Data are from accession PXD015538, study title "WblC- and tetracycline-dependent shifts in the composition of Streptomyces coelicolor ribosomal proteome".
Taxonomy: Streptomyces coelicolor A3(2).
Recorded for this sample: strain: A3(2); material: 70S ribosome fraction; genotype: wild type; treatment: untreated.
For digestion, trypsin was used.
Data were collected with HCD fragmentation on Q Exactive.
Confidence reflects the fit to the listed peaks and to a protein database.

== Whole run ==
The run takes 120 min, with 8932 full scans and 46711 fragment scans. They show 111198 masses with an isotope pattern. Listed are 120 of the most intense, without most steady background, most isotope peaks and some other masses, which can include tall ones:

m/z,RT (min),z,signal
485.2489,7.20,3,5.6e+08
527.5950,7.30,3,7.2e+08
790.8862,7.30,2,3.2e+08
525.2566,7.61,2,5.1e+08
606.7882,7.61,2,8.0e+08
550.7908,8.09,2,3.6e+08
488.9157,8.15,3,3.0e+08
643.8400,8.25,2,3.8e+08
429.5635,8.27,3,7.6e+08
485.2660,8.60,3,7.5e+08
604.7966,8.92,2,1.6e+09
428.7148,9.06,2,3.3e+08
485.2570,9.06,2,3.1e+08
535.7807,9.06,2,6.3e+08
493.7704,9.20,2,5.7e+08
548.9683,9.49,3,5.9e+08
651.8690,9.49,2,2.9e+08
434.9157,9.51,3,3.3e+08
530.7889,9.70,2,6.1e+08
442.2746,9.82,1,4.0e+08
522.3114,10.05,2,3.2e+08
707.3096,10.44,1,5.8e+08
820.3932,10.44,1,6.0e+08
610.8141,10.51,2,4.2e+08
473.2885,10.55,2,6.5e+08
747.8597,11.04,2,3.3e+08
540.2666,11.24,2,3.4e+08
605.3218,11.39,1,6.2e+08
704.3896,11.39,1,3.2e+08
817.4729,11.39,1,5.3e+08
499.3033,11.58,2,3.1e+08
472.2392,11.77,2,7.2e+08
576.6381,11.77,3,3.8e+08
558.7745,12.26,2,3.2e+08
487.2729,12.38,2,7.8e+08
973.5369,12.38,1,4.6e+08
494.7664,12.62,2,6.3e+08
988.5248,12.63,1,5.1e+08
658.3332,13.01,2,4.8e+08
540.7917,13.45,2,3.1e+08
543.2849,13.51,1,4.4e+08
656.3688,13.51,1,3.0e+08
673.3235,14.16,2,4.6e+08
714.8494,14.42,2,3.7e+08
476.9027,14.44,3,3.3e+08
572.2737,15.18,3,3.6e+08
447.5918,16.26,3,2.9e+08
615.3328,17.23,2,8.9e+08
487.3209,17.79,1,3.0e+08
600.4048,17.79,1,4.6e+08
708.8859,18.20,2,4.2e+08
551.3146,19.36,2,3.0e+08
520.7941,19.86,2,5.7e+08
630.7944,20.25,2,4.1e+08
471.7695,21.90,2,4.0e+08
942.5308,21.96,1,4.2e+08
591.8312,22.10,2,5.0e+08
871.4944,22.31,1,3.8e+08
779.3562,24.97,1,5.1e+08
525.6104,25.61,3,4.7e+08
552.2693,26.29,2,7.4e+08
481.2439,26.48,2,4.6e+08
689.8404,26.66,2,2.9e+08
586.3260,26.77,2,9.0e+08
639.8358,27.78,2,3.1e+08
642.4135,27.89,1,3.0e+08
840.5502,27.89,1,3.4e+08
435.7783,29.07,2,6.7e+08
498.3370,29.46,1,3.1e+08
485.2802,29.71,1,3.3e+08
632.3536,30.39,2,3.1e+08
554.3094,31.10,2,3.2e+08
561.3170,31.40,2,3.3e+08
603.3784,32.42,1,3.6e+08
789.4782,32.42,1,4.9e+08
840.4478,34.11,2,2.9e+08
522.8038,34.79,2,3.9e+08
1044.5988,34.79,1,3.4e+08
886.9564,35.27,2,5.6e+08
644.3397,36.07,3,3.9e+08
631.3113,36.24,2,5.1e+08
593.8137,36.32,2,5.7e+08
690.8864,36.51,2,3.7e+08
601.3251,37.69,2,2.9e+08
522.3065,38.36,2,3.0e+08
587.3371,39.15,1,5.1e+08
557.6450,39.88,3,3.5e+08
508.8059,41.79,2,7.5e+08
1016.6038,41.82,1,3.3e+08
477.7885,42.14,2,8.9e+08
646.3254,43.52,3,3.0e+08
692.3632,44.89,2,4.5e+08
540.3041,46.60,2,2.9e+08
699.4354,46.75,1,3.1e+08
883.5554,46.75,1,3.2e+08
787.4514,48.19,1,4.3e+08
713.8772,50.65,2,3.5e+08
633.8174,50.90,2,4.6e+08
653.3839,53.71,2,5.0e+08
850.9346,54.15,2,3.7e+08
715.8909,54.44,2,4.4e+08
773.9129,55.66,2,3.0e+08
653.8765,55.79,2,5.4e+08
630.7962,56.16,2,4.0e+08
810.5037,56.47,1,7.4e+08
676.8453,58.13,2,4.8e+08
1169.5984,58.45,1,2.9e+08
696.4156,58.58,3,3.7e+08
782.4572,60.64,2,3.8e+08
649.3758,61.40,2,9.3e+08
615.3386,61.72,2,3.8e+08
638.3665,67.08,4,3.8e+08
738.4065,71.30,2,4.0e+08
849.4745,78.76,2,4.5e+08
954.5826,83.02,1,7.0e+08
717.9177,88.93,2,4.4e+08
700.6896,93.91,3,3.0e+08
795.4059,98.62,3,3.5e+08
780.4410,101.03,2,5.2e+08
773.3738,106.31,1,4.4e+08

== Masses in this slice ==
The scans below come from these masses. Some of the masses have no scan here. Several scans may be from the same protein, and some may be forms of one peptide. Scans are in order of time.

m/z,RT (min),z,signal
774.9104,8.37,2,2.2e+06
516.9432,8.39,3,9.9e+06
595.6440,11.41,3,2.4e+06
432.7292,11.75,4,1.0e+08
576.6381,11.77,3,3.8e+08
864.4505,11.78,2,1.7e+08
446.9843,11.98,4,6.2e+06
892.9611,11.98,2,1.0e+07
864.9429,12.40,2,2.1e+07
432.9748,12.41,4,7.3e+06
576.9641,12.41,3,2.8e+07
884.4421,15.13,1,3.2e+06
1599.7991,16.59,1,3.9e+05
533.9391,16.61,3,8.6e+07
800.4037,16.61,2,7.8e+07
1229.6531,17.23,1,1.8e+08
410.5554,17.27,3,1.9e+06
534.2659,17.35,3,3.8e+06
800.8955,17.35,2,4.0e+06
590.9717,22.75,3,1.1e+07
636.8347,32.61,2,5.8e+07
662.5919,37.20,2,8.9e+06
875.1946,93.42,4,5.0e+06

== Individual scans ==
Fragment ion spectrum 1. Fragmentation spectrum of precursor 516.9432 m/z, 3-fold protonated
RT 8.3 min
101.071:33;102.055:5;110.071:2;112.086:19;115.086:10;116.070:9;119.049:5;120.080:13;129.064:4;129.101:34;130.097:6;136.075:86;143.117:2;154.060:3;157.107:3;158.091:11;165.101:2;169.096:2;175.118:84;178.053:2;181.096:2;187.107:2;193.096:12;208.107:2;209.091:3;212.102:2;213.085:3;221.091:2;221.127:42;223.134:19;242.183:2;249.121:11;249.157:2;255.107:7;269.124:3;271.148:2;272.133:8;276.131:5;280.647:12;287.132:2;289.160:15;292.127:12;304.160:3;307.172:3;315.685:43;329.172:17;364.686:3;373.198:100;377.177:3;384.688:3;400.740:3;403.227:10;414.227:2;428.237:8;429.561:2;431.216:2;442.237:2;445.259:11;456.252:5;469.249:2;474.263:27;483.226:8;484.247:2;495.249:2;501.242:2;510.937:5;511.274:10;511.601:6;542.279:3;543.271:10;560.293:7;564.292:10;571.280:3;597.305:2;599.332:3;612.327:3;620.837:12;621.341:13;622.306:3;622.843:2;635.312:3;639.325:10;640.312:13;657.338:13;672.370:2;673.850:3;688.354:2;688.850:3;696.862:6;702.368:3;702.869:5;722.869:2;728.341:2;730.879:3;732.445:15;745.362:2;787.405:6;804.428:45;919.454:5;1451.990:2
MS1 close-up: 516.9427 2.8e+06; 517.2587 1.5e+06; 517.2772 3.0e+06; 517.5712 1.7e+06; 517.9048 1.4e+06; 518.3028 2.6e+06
Labelled peaks:
m/z 175.118: y1 +R
m/z 304.160: y2 +E
m/z 403.227: y3 +V
m/z 474.263: y4 +A
m/z 315.685: y5^2+ +R
m/z 373.198: y6^2+ +D
m/z 129.064: b2 +AG
m/z 292.127: b3 +Y
m/z 804.428: b7
m/z 919.454: b8 +D
m/z 157.107: y1-H2O
m/z 158.091: y1-NH3
m/z 287.132: y2-NH3
m/z 456.252: y4-H2O
m/z 307.172: y5-NH3^2+
m/z 364.686: y6-NH3^2+
m/z 564.292: y9-NH3^2+
m/z 620.837: y10-NH3^2+
m/z 702.368: y11-NH3^2+
m/z 730.879: y12-NH3^2+
m/z 787.405: b7-NH3
m/z 101.071: a2
m/z 510.937: precursor-H2O^3+
m/z 193.096: int GY-CO
m/z 221.091: int GY
m/z 242.183: int LK
m/z 272.133: int RD
m/z 442.237: int DRAV
m/z 102.055: E immonium
m/z 112.086: R-NH3 immonium
m/z 136.075: Y immonium
m/z 621.341: y10-NH3^2+ M+1
m/z 702.869: y11-NH3^2+ M+1
Peptide: AGYLKRDDRAVER
Confidence: 99%
Alternative assignments: none
From: Small ribosomal subunit protein uS9 (rpsI, Q53875)

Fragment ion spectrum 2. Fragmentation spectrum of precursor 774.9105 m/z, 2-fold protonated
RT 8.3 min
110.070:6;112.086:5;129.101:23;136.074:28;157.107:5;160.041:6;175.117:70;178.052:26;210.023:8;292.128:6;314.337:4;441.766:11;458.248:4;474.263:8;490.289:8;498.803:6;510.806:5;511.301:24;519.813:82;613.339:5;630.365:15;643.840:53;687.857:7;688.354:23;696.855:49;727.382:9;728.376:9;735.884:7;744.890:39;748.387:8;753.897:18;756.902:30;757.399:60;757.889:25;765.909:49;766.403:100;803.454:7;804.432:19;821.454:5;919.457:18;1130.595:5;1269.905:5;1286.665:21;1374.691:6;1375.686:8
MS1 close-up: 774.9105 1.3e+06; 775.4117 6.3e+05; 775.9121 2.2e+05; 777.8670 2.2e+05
Same neutral mass as scan 1, at another charge and at about the same time. Recurring here: scan 1's b3, b7, b8, y1 and y4.
Labelled peaks:
m/z 175.117: y1 +R
m/z 474.263: y4 +AVE
m/z 630.365: y5 +R
m/z 292.128: b3 +AGY
m/z 804.432: b7
m/z 919.457: b8 +D
m/z 1374.691: b12
m/z 687.857: b12^2+
m/z 157.107: y1-H2O
m/z 613.339: y5-NH3
m/z 727.382: y6-H2O
m/z 765.909: precursor-H2O^2+
m/z 766.403: precursor-NH3^2+
m/z 112.086: R-NH3 immonium
m/z 136.074: Y immonium
m/z 1375.686: b12 M+1
Peptide: AGYLKRDDRAVER
Confidence: 90%
Alternative assignments: none
From: Small ribosomal subunit protein uS9 (rpsI, Q53875)

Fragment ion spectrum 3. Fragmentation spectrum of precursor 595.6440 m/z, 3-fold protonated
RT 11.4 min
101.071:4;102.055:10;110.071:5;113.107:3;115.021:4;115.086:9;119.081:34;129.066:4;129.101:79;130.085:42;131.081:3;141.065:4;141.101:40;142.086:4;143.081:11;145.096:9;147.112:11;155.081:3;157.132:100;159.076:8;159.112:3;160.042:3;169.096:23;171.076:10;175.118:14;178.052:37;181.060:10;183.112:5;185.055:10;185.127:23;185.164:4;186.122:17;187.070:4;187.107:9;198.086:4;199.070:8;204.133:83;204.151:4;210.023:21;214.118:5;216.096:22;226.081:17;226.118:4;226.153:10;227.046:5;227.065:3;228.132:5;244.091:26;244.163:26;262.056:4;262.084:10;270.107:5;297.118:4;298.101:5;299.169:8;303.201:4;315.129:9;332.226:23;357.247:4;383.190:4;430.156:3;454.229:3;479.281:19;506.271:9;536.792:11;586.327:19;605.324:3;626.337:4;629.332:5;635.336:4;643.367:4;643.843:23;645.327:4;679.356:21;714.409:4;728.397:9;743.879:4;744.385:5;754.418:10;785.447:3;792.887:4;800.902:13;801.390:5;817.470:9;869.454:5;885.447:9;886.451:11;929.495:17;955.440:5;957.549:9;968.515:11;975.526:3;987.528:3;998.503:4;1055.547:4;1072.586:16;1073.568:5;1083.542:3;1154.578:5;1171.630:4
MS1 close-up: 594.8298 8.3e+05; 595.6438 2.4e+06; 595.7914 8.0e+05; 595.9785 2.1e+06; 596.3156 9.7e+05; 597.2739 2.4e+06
Labelled peaks:
m/z 147.112: y1 +K
m/z 332.226: y2 +K[Carbamidomethyl]
m/z 957.549: y8
m/z 479.281: y8^2+
m/z 1072.586: y9 +D
m/z 536.792: y9^2+
m/z 1171.630: y10 +V
m/z 586.327: y10^2+
m/z 643.843: y11^2+ +D
m/z 679.356: y12^2+ +A
m/z 743.879: y13^2+ +E
m/z 800.902: y14^2+ +N
m/z 185.127: b2 +AL
m/z 299.169: b3 +N
m/z 129.101: y1-H2O
m/z 130.085: y1-NH3
m/z 1055.547: y9-NH3
m/z 635.336: y11-NH3^2+
m/z 157.132: a2
m/z 297.118: int NEA-H2O
m/z 315.129: int NEA
m/z 430.156: int NEAD
m/z 102.055: E immonium
m/z 744.385: y13^2+ M+1
Peptide: ALNEADVDNNRGALK[Carbamidomethyl]K
Confidence: 50%
Alternative assignments: ALNEADVDNNRGALKK[Carbamidomethyl] (20%)
Too few site-determining ions to place the modification firmly.
From: Small ribosomal subunit protein uS9 (rpsI, Q53875), if the peptide is right

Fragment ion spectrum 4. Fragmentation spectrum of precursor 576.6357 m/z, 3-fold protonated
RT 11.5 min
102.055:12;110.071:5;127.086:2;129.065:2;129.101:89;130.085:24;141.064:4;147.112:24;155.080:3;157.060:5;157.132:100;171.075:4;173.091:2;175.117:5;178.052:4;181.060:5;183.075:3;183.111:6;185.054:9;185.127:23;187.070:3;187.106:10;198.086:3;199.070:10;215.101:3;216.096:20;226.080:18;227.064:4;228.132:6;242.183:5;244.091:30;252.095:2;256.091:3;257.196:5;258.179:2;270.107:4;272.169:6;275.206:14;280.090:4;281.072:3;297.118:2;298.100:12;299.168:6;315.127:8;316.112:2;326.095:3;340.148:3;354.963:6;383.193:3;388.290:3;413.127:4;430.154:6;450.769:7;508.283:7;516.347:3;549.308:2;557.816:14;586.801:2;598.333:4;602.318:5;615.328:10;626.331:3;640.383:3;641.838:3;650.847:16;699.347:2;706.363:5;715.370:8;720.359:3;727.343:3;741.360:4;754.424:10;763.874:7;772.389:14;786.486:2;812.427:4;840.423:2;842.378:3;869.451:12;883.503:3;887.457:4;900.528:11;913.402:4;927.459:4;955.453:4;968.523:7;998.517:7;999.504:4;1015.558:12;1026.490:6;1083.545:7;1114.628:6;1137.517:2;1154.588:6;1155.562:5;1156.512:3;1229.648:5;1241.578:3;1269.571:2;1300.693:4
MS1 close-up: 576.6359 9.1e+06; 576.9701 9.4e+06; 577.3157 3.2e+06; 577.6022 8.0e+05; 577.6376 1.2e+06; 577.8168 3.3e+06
Labelled peaks:
m/z 147.112: y1 +K
m/z 275.206: y2 +K
m/z 388.290: y3 +L
m/z 516.347: y5 +GA
m/z 786.486: y7 +NR
m/z 900.528: y8 +N
m/z 450.769: y8^2+
m/z 1015.558: y9 +D
m/z 508.283: y9^2+
m/z 1114.628: y10 +V
m/z 557.816: y10^2+
m/z 1229.648: y11 +D
m/z 615.328: y11^2+
m/z 1300.693: y12 +A
m/z 650.847: y12^2+
m/z 715.370: y13^2+ +E
m/z 772.389: y14^2+ +N
m/z 185.127: b2 +AL
m/z 299.168: b3 +N
m/z 1269.571: b12
m/z 727.343: b14^2+ +AL
m/z 129.101: y1-H2O
m/z 130.085: y1-NH3
m/z 257.196: y2-H2O
m/z 258.179: y2-NH3
m/z 883.503: y8-NH3
m/z 549.308: y10-NH3^2+
m/z 641.838: y12-H2O^2+
m/z 706.363: y13-H2O^2+
m/z 763.874: y14-NH3^2+
m/z 157.132: a2
m/z 1241.578: a12
m/z 129.065: int GA
m/z 187.070: int AD
m/z 187.106: int DV-CO
m/z 215.101: int DV
m/z 216.096: int NE-CO
m/z 226.080: int NE-H2O
m/z 228.132: int LN
m/z 242.183: int LK
m/z 244.091: int NE
m/z 297.118: int NEA-H2O
m/z 298.100: int EAD-H2O
m/z 315.127: int NEA
m/z 316.112: int EAD
m/z 430.154: int NEAD
m/z 102.055: E immonium
Peptide: ALNEADVDNNRGALKK
Confidence: 99%
Alternative assignments: none
From: Small ribosomal subunit protein uS9 (rpsI, Q53875)

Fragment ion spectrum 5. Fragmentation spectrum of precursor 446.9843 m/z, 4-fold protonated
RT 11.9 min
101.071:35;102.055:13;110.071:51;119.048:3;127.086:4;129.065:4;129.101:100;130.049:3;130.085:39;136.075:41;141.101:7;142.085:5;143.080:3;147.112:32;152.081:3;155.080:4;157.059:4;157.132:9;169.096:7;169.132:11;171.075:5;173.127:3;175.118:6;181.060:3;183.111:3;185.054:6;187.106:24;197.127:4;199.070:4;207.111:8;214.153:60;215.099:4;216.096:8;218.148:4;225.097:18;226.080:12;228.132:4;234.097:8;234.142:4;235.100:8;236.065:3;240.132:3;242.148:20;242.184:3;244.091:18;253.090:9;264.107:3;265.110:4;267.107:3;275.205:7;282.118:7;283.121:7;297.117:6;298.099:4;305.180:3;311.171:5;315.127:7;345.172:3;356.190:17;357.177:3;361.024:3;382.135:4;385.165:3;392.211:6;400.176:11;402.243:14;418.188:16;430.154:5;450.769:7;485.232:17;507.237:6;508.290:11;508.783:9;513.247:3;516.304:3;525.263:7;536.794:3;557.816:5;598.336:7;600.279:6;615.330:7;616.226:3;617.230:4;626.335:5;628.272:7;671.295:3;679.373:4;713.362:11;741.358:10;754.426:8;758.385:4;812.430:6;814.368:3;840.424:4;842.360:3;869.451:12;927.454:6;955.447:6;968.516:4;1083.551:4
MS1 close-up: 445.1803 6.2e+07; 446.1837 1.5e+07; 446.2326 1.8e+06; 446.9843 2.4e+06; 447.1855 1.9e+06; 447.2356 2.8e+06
Relative to scan 4, this peptide measures about 57.02 Da heavier. Recurring here: scan 4's y1, y2, y8^2+, y10^2+ and y11^2+. Moved by the same mass: scan 4's b2 to 242.148, b3 to 356.190.
Labelled peaks:
m/z 147.112: y1 +K
m/z 275.205: y2 +K
m/z 450.769: y8^2+
m/z 557.816: y10^2+ +VD
m/z 615.330: y11^2+ +D
m/z 129.065: b1 +[Carbamidomethyl]-A
m/z 242.148: b2 +L
m/z 356.190: b3 +N
m/z 485.232: b4 +E
m/z 671.295: b6 +AD
m/z 129.101: y1-H2O
m/z 130.085: y1-NH3
m/z 101.071: a1
m/z 214.153: a2
m/z 297.117: int NEA-H2O
m/z 315.127: int NEA
m/z 430.154: int NEAD
m/z 102.055: E immonium
Peptide: [Carbamidomethyl]-ALNEADVDNNRGALKK
Confidence: 90%
Alternative assignments: none
From: Small ribosomal subunit protein uS9 (rpsI, Q53875)

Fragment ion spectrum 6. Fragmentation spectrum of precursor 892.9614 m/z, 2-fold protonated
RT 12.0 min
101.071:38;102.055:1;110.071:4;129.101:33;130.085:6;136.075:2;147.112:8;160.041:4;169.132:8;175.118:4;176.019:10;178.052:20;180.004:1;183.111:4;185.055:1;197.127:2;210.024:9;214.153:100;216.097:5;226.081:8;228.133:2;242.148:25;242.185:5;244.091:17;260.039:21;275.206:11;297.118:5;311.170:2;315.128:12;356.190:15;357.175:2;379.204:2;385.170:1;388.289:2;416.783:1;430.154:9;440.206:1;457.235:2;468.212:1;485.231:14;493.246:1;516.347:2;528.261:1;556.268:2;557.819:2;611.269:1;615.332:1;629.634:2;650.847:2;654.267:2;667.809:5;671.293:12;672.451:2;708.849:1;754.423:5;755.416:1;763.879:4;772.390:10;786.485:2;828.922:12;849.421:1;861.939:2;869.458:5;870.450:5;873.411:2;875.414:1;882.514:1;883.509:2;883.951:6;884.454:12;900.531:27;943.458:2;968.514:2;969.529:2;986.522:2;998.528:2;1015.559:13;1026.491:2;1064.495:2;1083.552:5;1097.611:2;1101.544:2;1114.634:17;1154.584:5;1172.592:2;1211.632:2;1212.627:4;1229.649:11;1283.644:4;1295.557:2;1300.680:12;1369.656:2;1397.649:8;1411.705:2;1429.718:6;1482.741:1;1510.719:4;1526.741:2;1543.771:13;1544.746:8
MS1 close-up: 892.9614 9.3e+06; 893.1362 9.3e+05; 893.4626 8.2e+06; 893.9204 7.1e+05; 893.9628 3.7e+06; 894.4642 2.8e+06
Same neutral mass as scan 5, at another charge and at about the same time. The peaks in common include scan 5's b2, b3, b4, b6, y1, y2, y10^2+ and y11^2+.
Labelled peaks:
m/z 147.112: y1 +K
m/z 275.206: y2 +K
m/z 388.289: y3 +L
m/z 516.347: y5 +GA
m/z 672.451: y6 +R
m/z 786.485: y7 +N
m/z 900.531: y8 +N
m/z 1015.559: y9 +D
m/z 1114.634: y10 +V
m/z 557.819: y10^2+
m/z 1229.649: y11 +D
m/z 615.332: y11^2+
m/z 1300.680: y12 +A
m/z 650.847: y12^2+
m/z 1429.718: y13 +E
m/z 1543.771: y14 +N
m/z 772.390: y14^2+
m/z 828.922: y15^2+ +L
m/z 242.148: b2 +[Carbamidomethyl]-AL
m/z 356.190: b3 +N
m/z 485.231: b4 +E
m/z 556.268: b5 +A
m/z 671.293: b6 +D
m/z 1510.719: b14
m/z 129.101: y1-H2O
m/z 130.085: y1-NH3
m/z 883.509: y8-NH3
m/z 998.528: y9-NH3
m/z 1097.611: y10-NH3
m/z 1211.632: y11-H2O
m/z 1212.627: y11-NH3
m/z 1283.644: y12-NH3
m/z 1411.705: y13-H2O
m/z 1526.741: y14-NH3
m/z 763.879: y14-NH3^2+
m/z 468.212: b4-NH3
m/z 654.267: b6-NH3
m/z 101.071: a1
m/z 214.153: a2
m/z 457.235: a4
m/z 883.951: precursor-H2O^2+
m/z 884.454: precursor-NH3^2+
m/z 216.097: int NE-CO
m/z 226.081: int NE-H2O
m/z 228.133: int LN
m/z 242.185: int LK
m/z 244.091: int NE
m/z 297.118: int NEA-H2O
m/z 315.128: int NEA
m/z 357.175: int LNE
m/z 430.154: int NEAD
m/z 102.055: E immonium
Peptide: [Carbamidomethyl]-ALNEADVDNNRGALKK
Confidence: 80%
Alternative assignments: none
From: Small ribosomal subunit protein uS9 (rpsI, Q53875), if the peptide is right

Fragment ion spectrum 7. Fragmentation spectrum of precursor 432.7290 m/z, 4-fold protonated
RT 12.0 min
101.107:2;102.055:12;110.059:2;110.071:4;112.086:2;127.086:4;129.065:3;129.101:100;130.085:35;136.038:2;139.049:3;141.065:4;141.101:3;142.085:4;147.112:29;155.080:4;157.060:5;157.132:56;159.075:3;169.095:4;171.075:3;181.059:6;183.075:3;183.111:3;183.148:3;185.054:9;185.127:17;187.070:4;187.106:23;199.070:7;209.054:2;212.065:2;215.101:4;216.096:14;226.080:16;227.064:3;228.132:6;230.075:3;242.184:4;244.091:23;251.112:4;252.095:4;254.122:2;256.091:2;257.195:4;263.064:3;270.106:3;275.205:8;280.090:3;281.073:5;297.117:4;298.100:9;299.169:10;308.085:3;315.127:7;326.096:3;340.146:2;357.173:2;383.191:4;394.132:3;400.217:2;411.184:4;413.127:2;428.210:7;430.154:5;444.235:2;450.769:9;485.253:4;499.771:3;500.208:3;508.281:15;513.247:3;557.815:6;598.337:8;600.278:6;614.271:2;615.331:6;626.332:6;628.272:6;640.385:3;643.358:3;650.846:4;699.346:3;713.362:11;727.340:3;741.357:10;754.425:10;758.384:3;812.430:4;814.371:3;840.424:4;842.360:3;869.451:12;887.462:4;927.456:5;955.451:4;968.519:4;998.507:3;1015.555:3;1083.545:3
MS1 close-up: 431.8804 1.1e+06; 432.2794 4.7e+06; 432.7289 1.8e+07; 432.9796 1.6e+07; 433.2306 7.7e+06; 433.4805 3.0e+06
Same neutral mass as scan 4, at another charge. Shared peaks include scan 4's y1, y2, y8^2+, y9, y9^2+, y10^2+, y11^2+ and y12^2+.
Labelled peaks:
m/z 147.112: y1 +K
m/z 275.205: y2 +K
m/z 450.769: y8^2+
m/z 1015.555: y9 +D
m/z 508.281: y9^2+
m/z 557.815: y10^2+ +V
m/z 615.331: y11^2+ +D
m/z 650.846: y12^2+ +A
m/z 185.127: b2 +AL
m/z 299.169: b3 +N
m/z 428.210: b4 +E
m/z 614.271: b6 +AD
m/z 129.101: y1-H2O
m/z 130.085: y1-NH3
m/z 257.195: y2-H2O
m/z 499.771: y9-NH3^2+
m/z 411.184: b4-NH3
m/z 157.132: a2
m/z 400.217: a4
m/z 297.117: int NEA-H2O
m/z 315.127: int NEA
m/z 357.173: int LNE
m/z 430.154: int NEAD
m/z 101.107: K immonium
m/z 102.055: E immonium
m/z 112.086: R-NH3 immonium
Peptide: ALNEADVDNNRGALKK
Confidence: 99%
Alternative assignments: none
From: Small ribosomal subunit protein uS9 (rpsI, Q53875)

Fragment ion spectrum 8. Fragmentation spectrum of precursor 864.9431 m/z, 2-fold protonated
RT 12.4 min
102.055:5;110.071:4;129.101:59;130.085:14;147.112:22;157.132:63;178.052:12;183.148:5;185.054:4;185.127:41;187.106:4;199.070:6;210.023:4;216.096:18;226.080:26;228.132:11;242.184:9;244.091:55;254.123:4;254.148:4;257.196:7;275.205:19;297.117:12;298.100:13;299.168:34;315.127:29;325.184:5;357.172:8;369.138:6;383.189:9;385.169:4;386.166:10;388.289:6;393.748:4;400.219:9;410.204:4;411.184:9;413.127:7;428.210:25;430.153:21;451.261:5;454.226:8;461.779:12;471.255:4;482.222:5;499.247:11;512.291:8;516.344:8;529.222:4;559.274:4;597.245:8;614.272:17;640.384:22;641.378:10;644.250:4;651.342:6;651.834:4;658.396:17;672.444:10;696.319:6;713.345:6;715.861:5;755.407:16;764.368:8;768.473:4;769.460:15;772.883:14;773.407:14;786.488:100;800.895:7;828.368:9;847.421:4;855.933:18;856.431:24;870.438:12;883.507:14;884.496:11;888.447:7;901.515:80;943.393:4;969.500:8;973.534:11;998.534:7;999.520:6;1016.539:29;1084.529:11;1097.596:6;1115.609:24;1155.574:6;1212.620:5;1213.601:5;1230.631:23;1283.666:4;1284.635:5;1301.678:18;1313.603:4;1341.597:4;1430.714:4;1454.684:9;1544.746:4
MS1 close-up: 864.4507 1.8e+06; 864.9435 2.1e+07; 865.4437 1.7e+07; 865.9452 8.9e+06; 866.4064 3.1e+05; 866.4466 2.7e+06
Relative to scan 7, this peptide measures about 0.98 Da heavier. The peaks in common include scan 7's b2, b3, b4, b6, y1 and y2. Shifted by that mass, divided by the ion's charge: that scan's y8^2+ to 451.261, y9 to 1016.539, y12^2+ to 651.342.
Labelled peaks:
m/z 147.112: y1 +K
m/z 275.205: y2 +K
m/z 388.289: y3 +L
m/z 516.344: y5 +GA
m/z 672.444: y6 +R
m/z 786.488: y7 +N
m/z 901.515: y8 +N[Deamidated]
m/z 451.261: y8^2+
m/z 1016.539: y9 +D
m/z 1115.609: y10 +V
m/z 1230.631: y11 +D
m/z 1301.678: y12 +A
m/z 651.342: y12^2+
m/z 1430.714: y13 +E
m/z 715.861: y13^2+
m/z 1544.746: y14 +N
m/z 772.883: y14^2+
m/z 185.127: b2 +AL
m/z 299.168: b3 +N
m/z 428.210: b4 +E
m/z 499.247: b5 +A
m/z 614.272: b6 +D
m/z 713.345: b7 +V
m/z 828.368: b8 +D
m/z 943.393: b9 +N[Deamidated]
m/z 1341.597: b13
m/z 1454.684: b14 +L
m/z 129.101: y1-H2O
m/z 130.085: y1-NH3
m/z 257.196: y2-H2O
m/z 769.460: y7-NH3
m/z 884.496: y8-NH3
m/z 998.534: y9-H2O
m/z 999.520: y9-NH3
m/z 1097.596: y10-H2O
m/z 1212.620: y11-H2O
m/z 1213.601: y11-NH3
m/z 1283.666: y12-H2O
m/z 1284.635: y12-NH3
m/z 764.368: y14-NH3^2+
m/z 410.204: b4-H2O
m/z 411.184: b4-NH3
m/z 482.222: b5-NH3
m/z 597.245: b6-NH3
m/z 696.319: b7-NH3
m/z 157.132: a2
m/z 400.219: a4
m/z 471.255: a5
m/z 1313.603: a13
m/z 855.933: precursor-H2O^2+
m/z 856.431: precursor-NH3^2+
m/z 216.096: int NE-CO
m/z 226.080: int NE-H2O
m/z 228.132: int LN
m/z 242.184: int LK
m/z 244.091: int NE
m/z 297.117: int NEA-H2O
m/z 315.127: int NEA
m/z 357.172: int LNE
m/z 430.153: int NEAD
m/z 102.055: E immonium
Peptide: ALNEADVDN[Deamidated]NRGALKK
Confidence: 99%
Alternative assignments: none
From: Small ribosomal subunit protein uS9 (rpsI, Q53875)

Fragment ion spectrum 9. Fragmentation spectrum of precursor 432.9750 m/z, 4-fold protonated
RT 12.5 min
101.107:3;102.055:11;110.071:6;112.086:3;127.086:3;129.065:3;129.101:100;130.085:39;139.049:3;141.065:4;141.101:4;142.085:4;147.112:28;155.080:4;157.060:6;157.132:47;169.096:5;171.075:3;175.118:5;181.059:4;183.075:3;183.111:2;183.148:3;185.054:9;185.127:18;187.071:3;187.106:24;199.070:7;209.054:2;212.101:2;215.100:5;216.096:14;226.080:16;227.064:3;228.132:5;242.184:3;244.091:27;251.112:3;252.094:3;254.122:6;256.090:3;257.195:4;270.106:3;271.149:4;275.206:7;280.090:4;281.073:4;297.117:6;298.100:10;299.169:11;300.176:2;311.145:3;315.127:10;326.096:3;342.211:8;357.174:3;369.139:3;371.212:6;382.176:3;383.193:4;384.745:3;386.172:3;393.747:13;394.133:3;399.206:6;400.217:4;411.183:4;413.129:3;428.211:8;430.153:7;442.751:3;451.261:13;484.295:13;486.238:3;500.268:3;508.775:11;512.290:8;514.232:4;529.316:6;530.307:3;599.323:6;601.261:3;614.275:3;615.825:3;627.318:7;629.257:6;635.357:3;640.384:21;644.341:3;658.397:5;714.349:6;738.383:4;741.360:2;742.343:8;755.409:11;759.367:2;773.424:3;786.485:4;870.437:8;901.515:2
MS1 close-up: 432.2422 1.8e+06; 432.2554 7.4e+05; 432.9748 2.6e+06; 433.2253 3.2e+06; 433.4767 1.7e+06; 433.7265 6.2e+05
The same neutral mass as scan 8, in a different charge state and at about the same time. Recurring here: that scan's b3, b4, b6, y1, y2, y7, y8 and y8^2+.
Labelled peaks:
m/z 147.112: y1 +K
m/z 275.206: y2 +K
m/z 786.485: y7
m/z 393.747: y7^2+
m/z 901.515: y8 +N[Deamidated]
m/z 451.261: y8^2+
m/z 508.775: y9^2+ +D
m/z 615.825: y11^2+ +DV
m/z 185.127: b2 +AL
m/z 299.169: b3 +N
m/z 428.211: b4 +E
m/z 614.275: b6 +AD
m/z 129.101: y1-H2O
m/z 130.085: y1-NH3
m/z 257.195: y2-H2O
m/z 442.751: y8-NH3^2+
m/z 411.183: b4-NH3
m/z 157.132: a2
m/z 400.217: a4
m/z 297.117: int NEA-H2O
m/z 315.127: int NEA
m/z 357.174: int LNE
m/z 386.172: int N[Deamidated]NR
m/z 399.206: int NRGA
m/z 430.153: int NEAD
m/z 101.107: K immonium
m/z 102.055: E immonium
m/z 112.086: R-NH3 immonium
Peptide: ALNEADVDN[Deamidated]NRGALKK
Confidence: 98%
Alternative assignments: none
From: Small ribosomal subunit protein uS9 (rpsI, Q53875)

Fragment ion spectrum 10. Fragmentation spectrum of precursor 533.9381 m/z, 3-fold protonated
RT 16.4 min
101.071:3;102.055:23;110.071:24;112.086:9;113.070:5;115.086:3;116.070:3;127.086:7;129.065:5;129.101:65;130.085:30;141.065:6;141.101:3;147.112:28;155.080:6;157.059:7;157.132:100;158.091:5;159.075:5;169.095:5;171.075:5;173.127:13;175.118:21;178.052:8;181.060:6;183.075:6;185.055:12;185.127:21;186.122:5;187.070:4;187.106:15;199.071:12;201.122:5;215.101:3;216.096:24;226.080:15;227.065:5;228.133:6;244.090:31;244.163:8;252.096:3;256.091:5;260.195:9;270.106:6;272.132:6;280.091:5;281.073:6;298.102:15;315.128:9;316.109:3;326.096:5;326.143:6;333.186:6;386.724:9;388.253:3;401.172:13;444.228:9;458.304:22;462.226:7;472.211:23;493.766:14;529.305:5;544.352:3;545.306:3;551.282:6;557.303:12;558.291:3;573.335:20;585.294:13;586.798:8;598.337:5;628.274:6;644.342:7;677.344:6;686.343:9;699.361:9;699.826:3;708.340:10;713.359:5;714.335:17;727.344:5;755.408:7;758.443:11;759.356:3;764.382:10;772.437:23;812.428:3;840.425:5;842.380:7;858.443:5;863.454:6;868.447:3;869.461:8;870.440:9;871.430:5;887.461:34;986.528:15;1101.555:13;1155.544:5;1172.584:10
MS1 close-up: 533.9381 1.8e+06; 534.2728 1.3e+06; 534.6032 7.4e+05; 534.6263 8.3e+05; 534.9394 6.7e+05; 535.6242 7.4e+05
Against scan 4, the neutral mass is about 128.09 Da lighter. Recurring here: scan 4's b2, b14^2+ and y1. Shifted by that mass, divided by the ion's charge: that scan's y3 to 260.195 (y2 here), y5 to 388.253 (y4 here), y8 to 772.437 (y7 here), y8^2+ to 386.724 (y7^2+ here), y9 to 887.461 (y8 here).
Labelled peaks:
m/z 147.112: y1 +K
m/z 260.195: y2 +L
m/z 388.253: y4 +GA
m/z 544.352: y5 +R
m/z 772.437: y7 +NN
m/z 386.724: y7^2+
m/z 887.461: y8 +D
m/z 986.528: y9 +V
m/z 493.766: y9^2+
m/z 1101.555: y10 +D
m/z 551.282: y10^2+
m/z 1172.584: y11 +A
m/z 586.798: y11^2+
m/z 708.340: y13^2+ +NE
m/z 185.127: b2 +AL
m/z 727.344: b14^2+
m/z 129.101: y1-H2O
m/z 130.085: y1-NH3
m/z 755.408: y7-NH3
m/z 870.440: y8-NH3
m/z 699.826: y13-NH3^2+
m/z 157.132: a2
m/z 298.102: int EAD-H2O
m/z 315.128: int NEA
m/z 316.109: int EAD
m/z 102.055: E immonium
m/z 112.086: R-NH3 immonium
Peptide: ALNEADVDNNRGALK
Confidence: 99%
Alternative assignments: none
From: Small ribosomal subunit protein uS9 (rpsI, Q53875)
Probable second peptide in the scan: TSHITVVVSSKEGTR [z=3] - y1 175.118, b3 326.143, y3 333.186, y4 462.226, y7 764.382, y8 863.454

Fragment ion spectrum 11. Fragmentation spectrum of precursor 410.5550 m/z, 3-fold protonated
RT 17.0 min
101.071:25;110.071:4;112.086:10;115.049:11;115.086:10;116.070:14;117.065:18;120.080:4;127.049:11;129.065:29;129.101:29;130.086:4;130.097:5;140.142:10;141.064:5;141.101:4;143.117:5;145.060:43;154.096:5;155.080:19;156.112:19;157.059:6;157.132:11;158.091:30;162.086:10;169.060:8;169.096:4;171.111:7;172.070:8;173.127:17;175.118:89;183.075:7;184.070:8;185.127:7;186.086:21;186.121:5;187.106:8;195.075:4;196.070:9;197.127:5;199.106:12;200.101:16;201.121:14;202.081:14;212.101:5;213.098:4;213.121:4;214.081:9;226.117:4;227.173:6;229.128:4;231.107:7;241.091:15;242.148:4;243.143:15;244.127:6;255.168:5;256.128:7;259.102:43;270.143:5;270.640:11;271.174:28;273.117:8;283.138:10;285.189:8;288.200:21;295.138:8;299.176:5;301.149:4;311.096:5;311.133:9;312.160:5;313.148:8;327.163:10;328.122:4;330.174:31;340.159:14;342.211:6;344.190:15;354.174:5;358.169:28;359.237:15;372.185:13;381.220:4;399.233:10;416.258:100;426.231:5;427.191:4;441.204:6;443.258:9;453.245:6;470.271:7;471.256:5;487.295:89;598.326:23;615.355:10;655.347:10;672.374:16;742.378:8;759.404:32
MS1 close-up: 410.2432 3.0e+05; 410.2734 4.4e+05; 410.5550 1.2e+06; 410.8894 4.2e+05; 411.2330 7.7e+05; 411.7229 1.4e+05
Labelled peaks:
m/z 175.118: y1 +R
m/z 288.200: y2 +L
m/z 359.237: y3 +A
m/z 416.258: y4 +G
m/z 487.295: y5 +A
m/z 615.355: y6 +Q
m/z 672.374: y7 +G
m/z 759.404: y8 +S
m/z 201.121: b2 +IS
m/z 372.185: b5 +GGG
m/z 471.256: b6 +V
m/z 158.091: y1-NH3
m/z 271.174: y2-NH3
m/z 342.211: y3-NH3
m/z 399.233: y4-NH3
m/z 470.271: y5-NH3
m/z 598.326: y6-NH3
m/z 655.347: y7-NH3
m/z 742.378: y8-NH3
m/z 354.174: b5-H2O
m/z 453.245: b6-H2O
m/z 173.127: a2
m/z 344.190: a5
m/z 443.258: a6
m/z 115.049: int GG
m/z 117.065: int SG-CO
m/z 127.049: int SG-H2O
m/z 129.065: int AG
m/z 145.060: int SG
m/z 157.132: int AL-CO
m/z 169.096: int VS-H2O
m/z 172.070: int GGG
m/z 184.070: int SGG-H2O
m/z 185.127: int AL
m/z 186.086: int GQ
m/z 187.106: int VS
m/z 200.101: int QA
m/z 202.081: int SGG
m/z 226.117: int GVS-H2O
m/z 242.148: int GAL
m/z 244.127: int GVS
m/z 259.102: int SGGG
m/z 273.117: int SGQ
m/z 301.149: int GGVS
m/z 101.071: Q immonium
m/z 112.086: R-NH3 immonium
Peptide: ISGGGVSGQAGALR
Confidence: 99%
Alternative assignments: none
From: Small ribosomal subunit protein uS9 (rpsI, Q53875)

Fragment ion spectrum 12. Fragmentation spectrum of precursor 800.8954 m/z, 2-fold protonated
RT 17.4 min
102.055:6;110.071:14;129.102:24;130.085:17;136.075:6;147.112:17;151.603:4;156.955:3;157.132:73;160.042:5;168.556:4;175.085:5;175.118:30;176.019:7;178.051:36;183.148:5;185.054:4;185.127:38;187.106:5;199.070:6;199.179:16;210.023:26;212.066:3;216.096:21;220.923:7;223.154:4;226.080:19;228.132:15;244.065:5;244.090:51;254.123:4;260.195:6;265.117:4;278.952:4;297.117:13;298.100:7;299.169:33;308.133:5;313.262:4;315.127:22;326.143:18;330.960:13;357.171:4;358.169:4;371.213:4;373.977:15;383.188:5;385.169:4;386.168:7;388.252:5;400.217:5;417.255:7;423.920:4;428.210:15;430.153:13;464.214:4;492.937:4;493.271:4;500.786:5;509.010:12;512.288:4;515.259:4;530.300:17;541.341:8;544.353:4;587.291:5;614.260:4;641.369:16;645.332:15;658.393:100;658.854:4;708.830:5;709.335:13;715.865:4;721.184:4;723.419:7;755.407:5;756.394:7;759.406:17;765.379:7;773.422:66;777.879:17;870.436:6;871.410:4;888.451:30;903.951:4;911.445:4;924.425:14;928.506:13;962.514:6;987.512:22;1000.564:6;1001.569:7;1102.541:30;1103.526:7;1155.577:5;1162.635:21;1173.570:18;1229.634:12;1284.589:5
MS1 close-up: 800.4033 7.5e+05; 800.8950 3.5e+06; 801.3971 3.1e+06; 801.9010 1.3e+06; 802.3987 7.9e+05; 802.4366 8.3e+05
Against scan 10, this peptide measures about 0.98 Da heavier. The peaks in common include that scan's b2, y1, y2, y4 and y5. Shifted by that mass: that scan's y7 to 773.422, y8 to 888.451, y9 to 987.512, y10 to 1102.541, y11 to 1173.570.
Labelled peaks:
m/z 147.112: y1 +K
m/z 260.195: y2 +L
m/z 388.252: y4 +GA
m/z 544.353: y5 +R
m/z 658.393: y6 +N
m/z 773.422: y7 +N[Deamidated]
m/z 888.451: y8 +D
m/z 987.512: y9 +V
m/z 1102.541: y10 +D
m/z 1173.570: y11 +A
m/z 587.291: y11^2+
m/z 708.830: y13^2+ +NE
m/z 765.379: y14^2+ +L
m/z 185.127: b2 +AL
m/z 299.169: b3 +N
m/z 428.210: b4 +E
m/z 129.102: y1-H2O
m/z 130.085: y1-NH3
m/z 641.369: y6-NH3
m/z 756.394: y7-NH3
m/z 870.436: y8-H2O
m/z 871.410: y8-NH3
m/z 1155.577: y11-H2O
m/z 157.132: a2
m/z 400.217: a4
m/z 216.096: int NE-CO
m/z 226.080: int NE-H2O
m/z 228.132: int LN
m/z 244.090: int NE
m/z 297.117: int NEA-H2O
m/z 315.127: int NEA
m/z 357.171: int LNE
m/z 430.153: int NEAD
m/z 102.055: E immonium
Peptide: ALNEADVDN[Deamidated]NRGALK
Confidence: 99%
Alternative assignments: none
From: Small ribosomal subunit protein uS9 (rpsI, Q53875)

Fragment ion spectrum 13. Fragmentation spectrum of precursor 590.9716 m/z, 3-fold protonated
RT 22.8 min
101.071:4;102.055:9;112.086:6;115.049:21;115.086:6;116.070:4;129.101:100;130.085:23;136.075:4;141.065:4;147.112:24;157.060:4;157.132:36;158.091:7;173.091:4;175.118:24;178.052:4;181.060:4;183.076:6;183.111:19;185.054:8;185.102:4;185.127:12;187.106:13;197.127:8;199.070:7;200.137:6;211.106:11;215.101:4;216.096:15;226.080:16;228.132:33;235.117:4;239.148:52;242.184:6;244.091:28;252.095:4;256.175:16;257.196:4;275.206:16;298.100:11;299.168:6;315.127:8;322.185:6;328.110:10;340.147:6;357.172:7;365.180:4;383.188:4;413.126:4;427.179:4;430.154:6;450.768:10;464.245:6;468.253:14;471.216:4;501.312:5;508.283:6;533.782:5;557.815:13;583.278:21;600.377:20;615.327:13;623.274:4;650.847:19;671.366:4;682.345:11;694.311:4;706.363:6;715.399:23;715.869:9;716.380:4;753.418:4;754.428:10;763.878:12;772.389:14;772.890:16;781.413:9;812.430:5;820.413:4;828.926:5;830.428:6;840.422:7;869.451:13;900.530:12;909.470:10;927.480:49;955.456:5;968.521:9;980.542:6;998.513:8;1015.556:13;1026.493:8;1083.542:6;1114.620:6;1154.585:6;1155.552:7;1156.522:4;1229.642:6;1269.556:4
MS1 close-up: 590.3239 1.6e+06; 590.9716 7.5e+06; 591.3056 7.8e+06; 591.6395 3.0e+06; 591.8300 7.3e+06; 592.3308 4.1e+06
Relative to scan 5, this peptide measures about 14.02 Da lighter. Recurring here: that scan's y1, y2, y8^2+, y10^2+ and y11^2+. Shifted by that mass: scan 5's b1 to 115.049, b2 to 228.132, b4 to 471.216.
Labelled peaks:
m/z 147.112: y1 +K
m/z 275.206: y2 +K
m/z 900.530: y8
m/z 450.768: y8^2+
m/z 1015.556: y9 +D
m/z 508.283: y9^2+
m/z 1114.620: y10 +V
m/z 557.815: y10^2+
m/z 1229.642: y11 +D
m/z 615.327: y11^2+
m/z 650.847: y12^2+ +A
m/z 772.389: y14^2+ +NE
m/z 828.926: y15^2+ +L
m/z 115.049: b1 +[Carbamyl]-A
m/z 228.132: b2 +L
m/z 471.216: b4 +NE
m/z 129.101: y1-H2O
m/z 130.085: y1-NH3
m/z 257.196: y2-H2O
m/z 706.363: y13-H2O^2+
m/z 763.878: y14-NH3^2+
m/z 820.413: y15-NH3^2+
m/z 200.137: a2
m/z 315.127: int NEA
m/z 357.172: int LNE
m/z 430.154: int NEAD
m/z 102.055: E immonium
m/z 112.086: R-NH3 immonium
m/z 772.890: y14^2+ M+1
Peptide: [Carbamyl]-ALNEADVDNNRGALKK
Confidence: 80%
Alternative assignments: none
From: Small ribosomal subunit protein uS9 (rpsI, Q53875), if the peptide is right

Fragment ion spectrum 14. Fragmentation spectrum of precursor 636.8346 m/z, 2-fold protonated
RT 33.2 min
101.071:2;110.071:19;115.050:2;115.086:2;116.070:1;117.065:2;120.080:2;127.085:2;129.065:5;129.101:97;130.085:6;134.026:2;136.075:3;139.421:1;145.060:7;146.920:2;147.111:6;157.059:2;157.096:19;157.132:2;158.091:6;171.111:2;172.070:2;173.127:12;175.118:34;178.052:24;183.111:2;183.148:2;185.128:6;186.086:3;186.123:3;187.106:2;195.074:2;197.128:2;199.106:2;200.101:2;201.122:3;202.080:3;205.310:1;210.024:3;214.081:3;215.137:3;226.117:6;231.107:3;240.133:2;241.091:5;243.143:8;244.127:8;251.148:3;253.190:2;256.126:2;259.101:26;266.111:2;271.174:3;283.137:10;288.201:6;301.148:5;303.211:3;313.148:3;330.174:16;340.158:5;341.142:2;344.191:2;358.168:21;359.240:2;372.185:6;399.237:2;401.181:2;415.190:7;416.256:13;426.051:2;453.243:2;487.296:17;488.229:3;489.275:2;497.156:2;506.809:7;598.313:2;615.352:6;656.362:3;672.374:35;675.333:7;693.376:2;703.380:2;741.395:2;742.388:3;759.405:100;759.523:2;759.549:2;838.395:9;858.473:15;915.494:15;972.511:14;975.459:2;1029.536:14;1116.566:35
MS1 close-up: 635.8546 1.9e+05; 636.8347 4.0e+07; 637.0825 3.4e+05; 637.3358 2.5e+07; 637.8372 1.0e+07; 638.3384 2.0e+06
Relative to scan 11, this peptide measures about 43.01 Da heavier. Recurring here: scan 11's y1, y2, y3, y4, y5, y6, y7 and y8. Moved by the same mass: that scan's b2 to 244.127, b5 to 415.190.
Labelled peaks:
m/z 175.118: y1 +R
m/z 288.201: y2 +L
m/z 359.240: y3 +A
m/z 416.256: y4 +G
m/z 487.296: y5 +A
m/z 615.352: y6 +Q
m/z 672.374: y7 +G
m/z 759.405: y8 +S
m/z 858.473: y9 +V
m/z 915.494: y10 +G
m/z 972.511: y11 +G
m/z 1029.536: y12 +G
m/z 1116.566: y13 +S
m/z 157.096: b1 +[Carbamyl]-I
m/z 244.127: b2 +S
m/z 301.148: b3 +G
m/z 358.168: b4 +G
m/z 415.190: b5 +G
m/z 158.091: y1-NH3
m/z 271.174: y2-NH3
m/z 741.395: y8-H2O
m/z 226.117: b2-H2O
m/z 283.137: b3-H2O
m/z 340.158: b4-H2O
m/z 129.101: a1
m/z 330.174: a4
m/z 115.050: int GG
m/z 117.065: int SG-CO
m/z 129.065: int AG
m/z 145.060: int SG
m/z 157.132: int AL-CO
m/z 172.070: int GGG
m/z 185.128: int AL
m/z 186.086: int GQ
m/z 187.106: int VS
m/z 200.101: int QA
m/z 202.080: int SGG
m/z 259.101: int SGGG
m/z 372.185: int VSGQ
m/z 101.071: Q immonium
Peptide: [Carbamyl]-ISGGGVSGQAGALR
Confidence: 90%
Alternative assignments: none
From: Small ribosomal subunit protein uS9 (rpsI, Q53875)

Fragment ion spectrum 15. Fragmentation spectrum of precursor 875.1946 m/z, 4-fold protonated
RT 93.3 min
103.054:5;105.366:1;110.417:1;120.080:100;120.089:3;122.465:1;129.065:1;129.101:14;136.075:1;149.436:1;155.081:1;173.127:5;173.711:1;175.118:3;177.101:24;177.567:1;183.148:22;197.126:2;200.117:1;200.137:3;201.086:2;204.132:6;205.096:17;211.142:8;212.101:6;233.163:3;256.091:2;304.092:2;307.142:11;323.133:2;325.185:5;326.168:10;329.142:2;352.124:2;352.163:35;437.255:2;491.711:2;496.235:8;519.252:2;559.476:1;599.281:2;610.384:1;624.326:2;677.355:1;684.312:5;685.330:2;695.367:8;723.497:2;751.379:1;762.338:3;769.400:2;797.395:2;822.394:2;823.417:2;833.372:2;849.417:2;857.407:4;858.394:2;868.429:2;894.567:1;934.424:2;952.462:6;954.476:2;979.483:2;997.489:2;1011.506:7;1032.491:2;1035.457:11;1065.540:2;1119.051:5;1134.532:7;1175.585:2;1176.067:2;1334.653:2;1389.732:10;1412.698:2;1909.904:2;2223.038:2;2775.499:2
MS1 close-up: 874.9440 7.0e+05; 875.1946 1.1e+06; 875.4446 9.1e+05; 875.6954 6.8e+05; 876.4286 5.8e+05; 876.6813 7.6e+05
Labelled peaks: no assignments
Peptide: unidentified

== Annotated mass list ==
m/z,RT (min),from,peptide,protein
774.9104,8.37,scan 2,AGYLKRDDRAVER,rpsI
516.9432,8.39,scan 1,AGYLKRDDRAVER,rpsI
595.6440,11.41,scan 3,ALNEADVDNNRGALK[Carbamidomethyl]K (uncertain),"rpsI, if the peptide is right"
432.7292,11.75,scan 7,ALNEADVDNNRGALKK,rpsI
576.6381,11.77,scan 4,ALNEADVDNNRGALKK,rpsI
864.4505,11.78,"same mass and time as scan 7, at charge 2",ALNEADVDNNRGALKK,rpsI
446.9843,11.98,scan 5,[Carbamidomethyl]-ALNEADVDNNRGALKK,rpsI
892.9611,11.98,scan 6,[Carbamidomethyl]-ALNEADVDNNRGALKK (uncertain),"rpsI, if the peptide is right"
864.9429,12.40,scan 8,ALNEADVDN[Deamidated]NRGALKK,rpsI
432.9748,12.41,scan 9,ALNEADVDN[Deamidated]NRGALKK,rpsI
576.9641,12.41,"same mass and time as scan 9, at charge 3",ALNEADVDN[Deamidated]NRGALKK,rpsI
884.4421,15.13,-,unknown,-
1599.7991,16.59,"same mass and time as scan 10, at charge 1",ALNEADVDNNRGALK,rpsI
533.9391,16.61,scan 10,ALNEADVDNNRGALK,rpsI
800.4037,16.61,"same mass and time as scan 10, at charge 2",ALNEADVDNNRGALK,rpsI
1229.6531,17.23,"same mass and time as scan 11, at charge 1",ISGGGVSGQAGALR,rpsI
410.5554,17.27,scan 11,ISGGGVSGQAGALR,rpsI
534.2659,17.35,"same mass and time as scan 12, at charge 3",ALNEADVDN[Deamidated]NRGALK,rpsI
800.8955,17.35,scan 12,ALNEADVDN[Deamidated]NRGALK,rpsI
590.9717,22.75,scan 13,[Carbamyl]-ALNEADVDNNRGALKK (uncertain),"rpsI, if the peptide is right"
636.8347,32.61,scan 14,[Carbamyl]-ISGGGVSGQAGALR,rpsI
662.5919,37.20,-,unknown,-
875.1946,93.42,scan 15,unknown,-

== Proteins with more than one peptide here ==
- Scans 1, 2, 4, 5, 7, 8, 9, 10, 11, 12 and 14: 4 peptides of Small ribosomal subunit protein uS9 (rpsI, Q53875). These scans cover residues 106-119 and 125-153 of its 170 residues. Scans 3, 6 and 13 may belong here too.